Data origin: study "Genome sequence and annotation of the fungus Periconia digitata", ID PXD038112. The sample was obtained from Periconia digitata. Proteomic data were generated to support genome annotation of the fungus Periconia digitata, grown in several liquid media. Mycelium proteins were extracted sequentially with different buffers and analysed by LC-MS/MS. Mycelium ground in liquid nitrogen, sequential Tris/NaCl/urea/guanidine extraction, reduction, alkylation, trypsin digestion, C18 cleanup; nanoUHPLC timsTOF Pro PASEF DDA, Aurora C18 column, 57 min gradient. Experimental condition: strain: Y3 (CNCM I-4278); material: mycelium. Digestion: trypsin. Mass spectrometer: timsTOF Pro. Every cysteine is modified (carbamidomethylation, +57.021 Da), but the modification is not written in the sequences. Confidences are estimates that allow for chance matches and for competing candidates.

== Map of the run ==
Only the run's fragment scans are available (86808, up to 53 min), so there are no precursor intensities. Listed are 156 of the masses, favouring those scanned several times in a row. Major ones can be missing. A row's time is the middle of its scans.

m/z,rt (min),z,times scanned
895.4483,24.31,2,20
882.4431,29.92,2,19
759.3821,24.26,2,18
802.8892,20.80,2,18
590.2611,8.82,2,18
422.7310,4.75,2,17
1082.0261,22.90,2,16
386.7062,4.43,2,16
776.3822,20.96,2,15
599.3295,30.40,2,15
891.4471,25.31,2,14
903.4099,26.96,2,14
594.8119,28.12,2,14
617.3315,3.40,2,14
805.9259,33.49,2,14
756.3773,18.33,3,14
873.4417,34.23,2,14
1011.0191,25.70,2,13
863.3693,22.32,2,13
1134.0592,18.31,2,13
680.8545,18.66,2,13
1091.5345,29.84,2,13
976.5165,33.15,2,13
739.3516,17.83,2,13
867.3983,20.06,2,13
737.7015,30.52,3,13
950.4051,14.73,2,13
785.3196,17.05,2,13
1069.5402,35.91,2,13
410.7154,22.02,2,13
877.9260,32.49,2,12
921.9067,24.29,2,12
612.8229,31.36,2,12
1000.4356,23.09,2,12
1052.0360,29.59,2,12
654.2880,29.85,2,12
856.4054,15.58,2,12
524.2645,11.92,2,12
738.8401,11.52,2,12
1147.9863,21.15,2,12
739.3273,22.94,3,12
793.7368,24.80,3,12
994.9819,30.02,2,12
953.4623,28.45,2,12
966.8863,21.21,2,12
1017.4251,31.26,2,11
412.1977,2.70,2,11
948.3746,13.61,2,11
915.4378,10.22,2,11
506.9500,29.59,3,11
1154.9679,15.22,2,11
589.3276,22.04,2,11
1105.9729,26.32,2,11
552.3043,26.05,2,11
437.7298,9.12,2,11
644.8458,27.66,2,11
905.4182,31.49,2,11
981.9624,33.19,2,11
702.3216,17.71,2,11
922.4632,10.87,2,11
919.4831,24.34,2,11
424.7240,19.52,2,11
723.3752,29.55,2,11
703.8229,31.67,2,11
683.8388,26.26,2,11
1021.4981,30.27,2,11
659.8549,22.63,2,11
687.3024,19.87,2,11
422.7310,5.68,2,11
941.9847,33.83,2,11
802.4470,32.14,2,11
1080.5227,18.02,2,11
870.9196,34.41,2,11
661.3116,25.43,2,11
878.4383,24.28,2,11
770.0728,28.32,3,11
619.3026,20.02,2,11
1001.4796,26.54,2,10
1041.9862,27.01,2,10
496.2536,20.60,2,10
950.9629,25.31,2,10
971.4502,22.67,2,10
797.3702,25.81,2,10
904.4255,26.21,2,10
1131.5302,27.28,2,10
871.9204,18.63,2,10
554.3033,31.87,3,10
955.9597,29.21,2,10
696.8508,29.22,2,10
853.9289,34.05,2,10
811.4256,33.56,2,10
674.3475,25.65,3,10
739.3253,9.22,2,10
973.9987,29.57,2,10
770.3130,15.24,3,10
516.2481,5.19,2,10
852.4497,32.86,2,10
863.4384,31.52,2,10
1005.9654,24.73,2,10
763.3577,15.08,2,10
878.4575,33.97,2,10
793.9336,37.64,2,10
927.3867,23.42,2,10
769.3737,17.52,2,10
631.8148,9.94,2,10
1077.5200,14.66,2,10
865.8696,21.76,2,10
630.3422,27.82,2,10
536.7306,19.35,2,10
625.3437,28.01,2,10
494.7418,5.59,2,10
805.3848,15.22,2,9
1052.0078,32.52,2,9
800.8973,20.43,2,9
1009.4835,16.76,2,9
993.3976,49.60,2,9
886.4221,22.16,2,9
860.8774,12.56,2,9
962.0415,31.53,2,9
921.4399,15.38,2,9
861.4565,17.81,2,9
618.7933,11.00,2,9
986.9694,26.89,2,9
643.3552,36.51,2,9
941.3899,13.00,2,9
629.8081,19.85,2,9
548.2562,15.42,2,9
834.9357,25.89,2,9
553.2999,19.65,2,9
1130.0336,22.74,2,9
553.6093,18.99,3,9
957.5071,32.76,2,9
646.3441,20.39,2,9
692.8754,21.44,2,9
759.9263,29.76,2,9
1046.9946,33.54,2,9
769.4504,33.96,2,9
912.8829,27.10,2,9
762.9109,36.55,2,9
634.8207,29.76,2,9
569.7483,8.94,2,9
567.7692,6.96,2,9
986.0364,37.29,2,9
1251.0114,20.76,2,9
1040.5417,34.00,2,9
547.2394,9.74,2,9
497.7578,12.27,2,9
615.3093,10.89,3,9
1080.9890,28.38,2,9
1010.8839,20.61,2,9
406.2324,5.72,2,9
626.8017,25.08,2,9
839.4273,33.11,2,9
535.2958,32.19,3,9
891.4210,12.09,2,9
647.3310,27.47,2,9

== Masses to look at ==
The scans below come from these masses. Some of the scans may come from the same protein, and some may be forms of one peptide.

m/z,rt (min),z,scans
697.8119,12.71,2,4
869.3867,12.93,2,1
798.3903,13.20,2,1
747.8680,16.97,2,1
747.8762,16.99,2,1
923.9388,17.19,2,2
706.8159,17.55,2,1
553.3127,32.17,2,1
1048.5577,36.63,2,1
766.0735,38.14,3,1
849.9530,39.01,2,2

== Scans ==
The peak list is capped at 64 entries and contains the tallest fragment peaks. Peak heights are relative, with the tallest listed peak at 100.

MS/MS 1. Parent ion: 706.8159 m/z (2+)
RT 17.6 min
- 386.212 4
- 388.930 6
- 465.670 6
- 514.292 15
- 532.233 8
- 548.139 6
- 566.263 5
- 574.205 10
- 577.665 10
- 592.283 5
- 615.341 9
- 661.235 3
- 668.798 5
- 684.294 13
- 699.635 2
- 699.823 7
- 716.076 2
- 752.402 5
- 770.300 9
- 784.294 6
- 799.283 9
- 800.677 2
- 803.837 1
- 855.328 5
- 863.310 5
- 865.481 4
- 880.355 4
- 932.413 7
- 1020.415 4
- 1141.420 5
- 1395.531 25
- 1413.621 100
Ion assignments:
  514.292 y4
  548.139 b5
  615.341 y5
  661.235 b6
  752.402 y6
  865.481 y7
Best match: SDDDDLHTPLER
Conf.: 90%
Other contenders: none
Source protein: Peroxin/Ferlin domain-containing protein (PDIGIT_LOCUS13827, A0A9W4UPN7)

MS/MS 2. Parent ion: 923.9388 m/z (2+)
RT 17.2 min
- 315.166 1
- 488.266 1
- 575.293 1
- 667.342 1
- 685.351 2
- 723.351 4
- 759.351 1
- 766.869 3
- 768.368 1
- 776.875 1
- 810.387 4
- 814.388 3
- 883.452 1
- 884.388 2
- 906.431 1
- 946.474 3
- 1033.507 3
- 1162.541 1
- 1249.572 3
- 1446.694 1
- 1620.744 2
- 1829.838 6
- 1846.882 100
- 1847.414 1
Ion assignments:
  315.166 b3
  488.266 y4
  575.293 y5
  667.342 b7-H2O
  685.351 b7
  723.351 y14++
  766.869 y15++
  810.387 y16++
  814.388 b8
  884.388 b9-NH3
  946.474 y9
  1033.507 y10
  1162.541 y11
  1249.572 y12
  1846.882 parent
Best match: NLSSPVSESGSNLSQGQR
Conf.: 99%
Other contenders: none
Source protein: ATP-dependent bile acid permease (PDIGIT_LOCUS6324, A0A9W4UBQ9)

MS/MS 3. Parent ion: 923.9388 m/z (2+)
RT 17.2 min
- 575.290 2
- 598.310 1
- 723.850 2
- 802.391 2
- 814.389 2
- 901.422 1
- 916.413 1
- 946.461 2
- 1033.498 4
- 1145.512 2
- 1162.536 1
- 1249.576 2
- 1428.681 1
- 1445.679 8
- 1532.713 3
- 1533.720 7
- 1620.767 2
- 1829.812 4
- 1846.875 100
The same precursor as scan 2 and at about the same time. The peaks in common include scan 2's b8, y5, y9, y10, y11 and y12.
Ion assignments:
  575.290 y5
  598.310 b6
  814.389 b8
  901.422 b9
  946.461 y9
  1033.498 y10
  1145.512 y11-NH3
  1162.536 y11
  1249.576 y12
  1428.681 y14-NH3
  1445.679 y14
  1532.713 y15
  1846.875 parent
Best match: NLSSPVSESGSNLSQGQR
Conf.: 90%
Other contenders: none
Source protein: ATP-dependent bile acid permease (PDIGIT_LOCUS6324, A0A9W4UBQ9)

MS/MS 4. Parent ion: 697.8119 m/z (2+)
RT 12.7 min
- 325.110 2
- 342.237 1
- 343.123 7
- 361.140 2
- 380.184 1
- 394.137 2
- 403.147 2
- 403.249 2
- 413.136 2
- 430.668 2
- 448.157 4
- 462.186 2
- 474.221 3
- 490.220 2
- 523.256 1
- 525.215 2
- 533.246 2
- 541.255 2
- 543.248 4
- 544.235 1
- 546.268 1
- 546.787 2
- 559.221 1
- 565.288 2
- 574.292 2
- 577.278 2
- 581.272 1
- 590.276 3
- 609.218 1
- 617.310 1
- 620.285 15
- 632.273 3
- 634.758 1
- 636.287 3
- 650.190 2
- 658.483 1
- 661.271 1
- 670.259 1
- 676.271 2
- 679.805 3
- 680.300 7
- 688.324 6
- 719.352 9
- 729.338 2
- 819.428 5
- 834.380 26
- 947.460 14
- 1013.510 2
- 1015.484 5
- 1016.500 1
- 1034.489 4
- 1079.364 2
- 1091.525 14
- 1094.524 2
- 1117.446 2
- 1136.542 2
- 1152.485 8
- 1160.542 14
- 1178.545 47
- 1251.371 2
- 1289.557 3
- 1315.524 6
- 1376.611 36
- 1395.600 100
Ion assignments:
  343.123 b4-H2O
  361.140 b4
  448.157 b5
  543.248 b6-H2O
  546.268 y10++
  581.272 y11-NH3++
  620.285 y5
  676.271 b7
  719.352 y6
  834.380 y7
  947.460 y8
  1016.500 y9-H2O
  1034.489 y9
  1091.525 y10
  1160.542 y11-H2O
  1178.545 y11
  1289.557 y12-H2O
Best match: SESGSLDVDQETK
Conf.: 99%
Other contenders: none
Source protein: 40S ribosomal protein S17 (PDIGIT_LOCUS10593, A0A9W4UMB0)

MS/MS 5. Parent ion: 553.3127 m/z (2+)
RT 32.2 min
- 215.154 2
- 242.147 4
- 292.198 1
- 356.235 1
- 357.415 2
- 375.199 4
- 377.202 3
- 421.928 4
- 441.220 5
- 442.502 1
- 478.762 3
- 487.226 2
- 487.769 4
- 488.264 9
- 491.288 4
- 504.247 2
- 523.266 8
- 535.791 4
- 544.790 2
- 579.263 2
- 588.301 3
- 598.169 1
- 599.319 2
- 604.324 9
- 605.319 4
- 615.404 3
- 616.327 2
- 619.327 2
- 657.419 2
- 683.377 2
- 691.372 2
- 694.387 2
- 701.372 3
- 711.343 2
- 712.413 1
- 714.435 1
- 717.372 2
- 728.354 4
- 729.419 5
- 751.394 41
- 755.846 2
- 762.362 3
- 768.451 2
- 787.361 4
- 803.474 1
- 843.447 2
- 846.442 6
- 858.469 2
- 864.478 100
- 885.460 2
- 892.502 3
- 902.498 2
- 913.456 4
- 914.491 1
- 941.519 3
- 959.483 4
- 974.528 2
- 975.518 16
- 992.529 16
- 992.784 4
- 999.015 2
Ion assignments: no ion series assigned
Best match: no peptide assigned

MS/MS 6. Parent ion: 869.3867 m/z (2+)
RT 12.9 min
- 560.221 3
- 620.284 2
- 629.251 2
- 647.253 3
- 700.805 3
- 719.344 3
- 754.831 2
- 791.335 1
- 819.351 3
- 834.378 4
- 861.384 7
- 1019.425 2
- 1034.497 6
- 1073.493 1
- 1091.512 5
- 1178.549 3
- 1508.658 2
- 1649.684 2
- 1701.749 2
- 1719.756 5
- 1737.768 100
Against scan 4, this peptide measures about 343.15 Da heavier. Shared peaks include scan 4's y5, y6, y7, y9, y10 and y11. Shifted by that mass: scan 4's b7 to 1019.425 (b10 here).
Ion assignments:
  560.221 b5
  620.284 y5
  629.251 b6-H2O
  647.253 b6
  719.344 y6
  754.831 y14++
  834.378 y7
  1019.425 b10
  1034.497 y9
  1073.493 y10-H2O
  1091.512 y10
  1178.549 y11
  1508.658 y14
  1737.768 parent
Best match: TQNSESGSLDVDQETK
Conf.: 90%
Other contenders: none
Source protein: 40S ribosomal protein S17 (PDIGIT_LOCUS10593, A0A9W4UMB0)

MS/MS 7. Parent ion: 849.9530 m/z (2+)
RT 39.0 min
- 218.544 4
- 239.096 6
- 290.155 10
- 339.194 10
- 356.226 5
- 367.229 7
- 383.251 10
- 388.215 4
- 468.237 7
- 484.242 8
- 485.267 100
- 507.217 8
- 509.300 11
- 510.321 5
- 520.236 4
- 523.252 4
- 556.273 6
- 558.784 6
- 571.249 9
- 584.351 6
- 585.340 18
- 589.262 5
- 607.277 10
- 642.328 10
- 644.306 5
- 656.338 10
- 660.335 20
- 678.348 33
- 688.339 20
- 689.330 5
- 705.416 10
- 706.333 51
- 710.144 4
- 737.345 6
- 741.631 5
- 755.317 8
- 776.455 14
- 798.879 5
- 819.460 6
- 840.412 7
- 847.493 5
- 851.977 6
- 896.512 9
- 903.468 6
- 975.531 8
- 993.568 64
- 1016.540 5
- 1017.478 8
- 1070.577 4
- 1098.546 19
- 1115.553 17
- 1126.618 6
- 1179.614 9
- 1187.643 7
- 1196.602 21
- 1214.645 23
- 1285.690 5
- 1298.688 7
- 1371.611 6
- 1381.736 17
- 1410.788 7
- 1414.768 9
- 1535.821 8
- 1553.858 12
Ion assignments:
  367.229 internal VPVA
  388.215 y4
  468.237 y5-NH3
  485.267 y5
  520.236 b5
  589.262 b6-H2O
  607.277 b6
  688.339 b7-H2O
  706.333 b7
  896.512 y9
  993.568 y10
  1098.546 b11-NH3
  1115.553 b11
  1196.602 b12-H2O
  1214.645 b12
  1535.821 b16-NH3
Best match: SLGFDSVPVNVVPVAAQ
Conf.: 99%
Other contenders: none
Source protein: 40S ribosomal protein S17 (PDIGIT_LOCUS10593, A0A9W4UMB0)

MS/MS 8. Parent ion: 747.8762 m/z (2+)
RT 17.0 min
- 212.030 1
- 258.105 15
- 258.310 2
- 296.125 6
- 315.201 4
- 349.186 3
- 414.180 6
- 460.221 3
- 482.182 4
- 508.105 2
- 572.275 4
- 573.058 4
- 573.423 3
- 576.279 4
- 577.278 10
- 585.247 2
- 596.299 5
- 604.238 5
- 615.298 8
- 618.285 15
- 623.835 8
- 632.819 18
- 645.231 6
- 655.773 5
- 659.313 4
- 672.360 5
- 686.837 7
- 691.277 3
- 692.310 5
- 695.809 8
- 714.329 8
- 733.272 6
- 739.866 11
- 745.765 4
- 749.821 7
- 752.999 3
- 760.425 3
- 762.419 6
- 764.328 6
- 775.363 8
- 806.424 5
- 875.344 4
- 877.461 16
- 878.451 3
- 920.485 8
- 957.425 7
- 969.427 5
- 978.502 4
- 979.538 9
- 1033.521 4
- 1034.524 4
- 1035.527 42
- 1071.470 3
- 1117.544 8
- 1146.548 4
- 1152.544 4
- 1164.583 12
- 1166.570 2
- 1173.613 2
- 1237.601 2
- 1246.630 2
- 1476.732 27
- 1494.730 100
Ion assignments:
  460.221 b4
  618.285 b6
  632.819 y13++
  806.424 y8
  877.461 y9
  978.502 y10
  1035.527 y11
  1117.544 b11
  1146.548 y12-NH3
  1246.630 y13-H2O
  1494.730 parent
Best match: VMTQGTASEVISSGK
Conf.: 90%
Other contenders: none
Source protein: ATP-dependent bile acid permease (PDIGIT_LOCUS6324, A0A9W4UBQ9)

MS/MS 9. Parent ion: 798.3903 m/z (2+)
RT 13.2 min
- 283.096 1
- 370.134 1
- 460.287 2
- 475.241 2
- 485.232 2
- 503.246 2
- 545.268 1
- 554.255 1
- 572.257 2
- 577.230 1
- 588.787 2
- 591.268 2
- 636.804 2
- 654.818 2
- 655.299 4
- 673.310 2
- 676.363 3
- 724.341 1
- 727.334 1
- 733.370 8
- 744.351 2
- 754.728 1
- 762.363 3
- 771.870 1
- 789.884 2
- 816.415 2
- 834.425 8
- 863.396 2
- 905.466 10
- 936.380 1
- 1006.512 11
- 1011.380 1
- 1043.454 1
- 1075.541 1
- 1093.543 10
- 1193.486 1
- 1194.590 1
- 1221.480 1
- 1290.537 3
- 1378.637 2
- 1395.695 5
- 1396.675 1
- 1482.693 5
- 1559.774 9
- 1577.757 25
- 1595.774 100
Ion assignments:
  460.287 y4
  485.232 b5-H2O
  503.246 b5
  572.257 b6-H2O
  588.787 y12-H2O++
  654.818 y13++
  673.310 b7-H2O
  676.363 y6
  733.370 y7
  744.351 b8-H2O
  762.363 b8
  789.884 parent-NH3++
  816.415 y8-H2O
  834.425 y8
  863.396 b9
  905.466 y9
  1006.512 y10
  1075.541 y11-H2O
  1093.543 y11
  1194.590 y12
  1378.637 y14-NH3
  1482.693 y15
  1595.774 parent
Best match: LSSNTSTATGTDATLR
Conf.: 99%
Other contenders: none
Source protein: Peroxin/Ferlin domain-containing protein (PDIGIT_LOCUS13827, A0A9W4UPN7)

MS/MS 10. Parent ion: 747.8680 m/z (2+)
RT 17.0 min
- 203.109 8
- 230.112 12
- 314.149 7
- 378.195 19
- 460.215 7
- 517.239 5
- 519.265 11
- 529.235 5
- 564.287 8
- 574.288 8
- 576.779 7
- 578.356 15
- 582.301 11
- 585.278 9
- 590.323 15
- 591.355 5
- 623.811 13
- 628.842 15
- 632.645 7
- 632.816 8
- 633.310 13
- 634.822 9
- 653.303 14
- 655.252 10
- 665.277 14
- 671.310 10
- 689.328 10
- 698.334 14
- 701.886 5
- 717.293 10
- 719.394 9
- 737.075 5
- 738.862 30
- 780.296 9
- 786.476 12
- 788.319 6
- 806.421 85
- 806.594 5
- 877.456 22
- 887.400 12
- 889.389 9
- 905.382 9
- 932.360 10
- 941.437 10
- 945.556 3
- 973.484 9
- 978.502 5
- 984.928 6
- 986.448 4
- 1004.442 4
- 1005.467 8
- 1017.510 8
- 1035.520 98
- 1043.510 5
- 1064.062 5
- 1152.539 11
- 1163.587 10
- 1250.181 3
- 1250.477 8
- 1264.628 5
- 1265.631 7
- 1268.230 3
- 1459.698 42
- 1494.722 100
The same precursor as scan 8 and at about the same time. Shared peaks include that scan's b4, y8, y9, y10, y11 and y13++.
Ion assignments:
  230.112 internal TQ
  314.149 b3-H2O
  378.195 y4
  460.215 b4
  517.239 b5
  582.301 y12++
  623.811 y13-H2O++
  632.816 y13++
  671.310 b7-H2O
  689.328 b7
  698.334 y14++
  719.394 y7
  738.862 parent-H2O++
  806.421 y8
  877.456 y9
  887.400 b9-H2O
  905.382 b9
  978.502 y10
  986.448 b10-H2O
  1017.510 y11-H2O
  1035.520 y11
  1163.587 y12
  1264.628 y13
  1265.631 y13 iso1
Best match: VMTQGTASEVISSGK
Conf.: 99%
Other contenders: none
Source protein: ATP-dependent bile acid permease (PDIGIT_LOCUS6324, A0A9W4UBQ9)

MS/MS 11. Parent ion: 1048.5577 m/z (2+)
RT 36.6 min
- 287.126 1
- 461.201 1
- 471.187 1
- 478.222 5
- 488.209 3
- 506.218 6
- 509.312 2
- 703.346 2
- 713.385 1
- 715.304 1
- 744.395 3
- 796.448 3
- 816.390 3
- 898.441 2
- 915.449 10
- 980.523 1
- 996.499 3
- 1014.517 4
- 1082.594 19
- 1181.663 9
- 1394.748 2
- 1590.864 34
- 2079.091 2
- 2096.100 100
Ion assignments:
  488.209 b5-H2O
  506.218 b5
  744.395 y6
  816.390 b8
  898.441 b9-NH3
  915.449 b9
  996.499 b10-H2O
  1014.517 b10
  1082.594 y10
  1181.663 y11
  1394.748 y13
  1590.864 y15
  2096.100 parent
Best match: GFDSVPVNVVPVAAQQIAER
Conf.: 90%
Other contenders: none
Source protein: 40S ribosomal protein S17 (PDIGIT_LOCUS10593, A0A9W4UMB0)

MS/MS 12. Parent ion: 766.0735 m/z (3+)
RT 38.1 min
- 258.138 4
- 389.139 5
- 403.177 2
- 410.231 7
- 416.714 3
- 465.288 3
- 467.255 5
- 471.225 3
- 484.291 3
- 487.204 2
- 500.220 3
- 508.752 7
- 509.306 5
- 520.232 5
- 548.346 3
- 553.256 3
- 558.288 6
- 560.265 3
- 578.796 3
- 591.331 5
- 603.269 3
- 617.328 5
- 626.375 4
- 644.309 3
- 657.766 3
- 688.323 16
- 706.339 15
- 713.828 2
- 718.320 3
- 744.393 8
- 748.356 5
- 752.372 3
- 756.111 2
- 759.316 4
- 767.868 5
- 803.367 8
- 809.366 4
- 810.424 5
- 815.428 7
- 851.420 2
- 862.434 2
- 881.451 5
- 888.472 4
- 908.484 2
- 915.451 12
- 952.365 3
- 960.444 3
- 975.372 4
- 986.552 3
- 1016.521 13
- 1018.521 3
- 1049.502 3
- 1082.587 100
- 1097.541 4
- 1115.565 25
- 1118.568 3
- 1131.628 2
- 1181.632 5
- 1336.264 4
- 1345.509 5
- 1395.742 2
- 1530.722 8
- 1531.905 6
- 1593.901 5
Against scan 11, the neutral mass is about 200.10 Da heavier. Shared peaks include that scan's y6 and y10. Moved by the same mass: scan 11's b9 to 1115.565 (b11 here).
Ion assignments:
  258.138 b3
  467.255 internal PVAAQ
  509.306 internal PVNVV
  520.232 b5
  591.331 y11++
  688.323 b7-H2O
  706.339 b7
  744.393 y6
  815.428 y7
  1082.587 y10
  1097.541 b11-H2O
  1115.565 b11
Best match: SLGFDSVPVNVVPVAAQQIAER
Conf.: 90%
Other contenders: none
Source protein: 40S ribosomal protein S17 (PDIGIT_LOCUS10593, A0A9W4UMB0)

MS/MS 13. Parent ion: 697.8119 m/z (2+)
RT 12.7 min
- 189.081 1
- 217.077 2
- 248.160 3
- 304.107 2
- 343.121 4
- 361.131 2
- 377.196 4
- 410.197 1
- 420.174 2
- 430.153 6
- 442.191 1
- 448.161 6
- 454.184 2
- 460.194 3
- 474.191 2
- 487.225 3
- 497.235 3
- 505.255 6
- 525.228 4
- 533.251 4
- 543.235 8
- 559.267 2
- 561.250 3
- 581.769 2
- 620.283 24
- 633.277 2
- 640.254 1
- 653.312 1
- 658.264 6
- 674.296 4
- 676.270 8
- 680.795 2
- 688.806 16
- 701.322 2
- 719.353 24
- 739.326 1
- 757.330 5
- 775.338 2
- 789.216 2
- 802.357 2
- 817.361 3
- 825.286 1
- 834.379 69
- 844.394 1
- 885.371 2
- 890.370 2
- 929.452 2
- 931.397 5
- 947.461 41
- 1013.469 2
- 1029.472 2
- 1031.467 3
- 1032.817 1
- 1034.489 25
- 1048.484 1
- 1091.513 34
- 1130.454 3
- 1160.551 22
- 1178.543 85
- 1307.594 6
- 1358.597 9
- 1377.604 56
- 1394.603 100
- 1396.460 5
Same precursor as scan 4 and at about the same time. The peaks in common include that scan's b7, y5, y6, y7, y8, y9, y10 and y11.
Ion assignments:
  217.077 b2
  248.160 y2
  304.107 b3
  343.121 b4-H2O
  361.131 b4
  377.196 y3
  430.153 b5-H2O
  448.161 b5
  505.255 y4
  533.251 a6
  543.235 b6-H2O
  561.250 b6
  620.283 y5
  658.264 b7-H2O
  676.270 b7
  688.806 parent-H2O++
  719.353 y6
  757.330 b8-H2O
  775.338 b8
  817.361 y7-NH3
  834.379 y7
  890.370 b9
  929.452 y8-H2O
  947.461 y8
  1034.489 y9
  1091.513 y10
  1130.454 b11-NH3
  1160.551 y11-H2O
  1178.543 y11
  1307.594 y12
Best match: SESGSLDVDQETK
Conf.: 99%
Other contenders: none
Source protein: 40S ribosomal protein S17 (PDIGIT_LOCUS10593, A0A9W4UMB0)

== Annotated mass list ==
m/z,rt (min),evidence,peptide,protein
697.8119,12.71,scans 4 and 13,SESGSLDVDQETK,40S ribosomal protein S17 (A0A9W4UMB0)
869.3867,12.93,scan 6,TQNSESGSLDVDQETK,40S ribosomal protein S17 (A0A9W4UMB0)
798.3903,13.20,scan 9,LSSNTSTATGTDATLR,Peroxin/Ferlin domain-containing protein (A0A9W4UPN7)
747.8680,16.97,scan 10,VMTQGTASEVISSGK,ATP-dependent bile acid permease (A0A9W4UBQ9)
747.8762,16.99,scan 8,VMTQGTASEVISSGK,ATP-dependent bile acid permease (A0A9W4UBQ9)
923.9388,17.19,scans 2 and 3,NLSSPVSESGSNLSQGQR,ATP-dependent bile acid permease (A0A9W4UBQ9)
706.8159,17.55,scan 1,SDDDDLHTPLER,Peroxin/Ferlin domain-containing protein (A0A9W4UPN7)
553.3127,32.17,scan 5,unknown,-
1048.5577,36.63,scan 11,GFDSVPVNVVPVAAQQIAER,40S ribosomal protein S17 (A0A9W4UMB0)
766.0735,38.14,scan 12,SLGFDSVPVNVVPVAAQQIAER,40S ribosomal protein S17 (A0A9W4UMB0)
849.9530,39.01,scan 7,SLGFDSVPVNVVPVAAQ,40S ribosomal protein S17 (A0A9W4UMB0)

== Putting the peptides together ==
- Scans 1 and 9: 2 peptides of Peroxin/Ferlin domain-containing protein (PDIGIT_LOCUS13827, A0A9W4UPN7). These scans cover residues 496-511 and 568-579 of its 598 residues.
- Scans 2, 3, 8 and 10: 2 peptides of ATP-dependent bile acid permease (PDIGIT_LOCUS6324, A0A9W4UBQ9). These scans cover residues 914-928 and 1574-1591 of its 1702 residues.
- Scans 4, 6, 7, 11, 12 and 13: 5 peptides of 40S ribosomal protein S17 (PDIGIT_LOCUS10593, A0A9W4UMB0). These scans cover residues 94-109 and 114-135 of its 147 residues.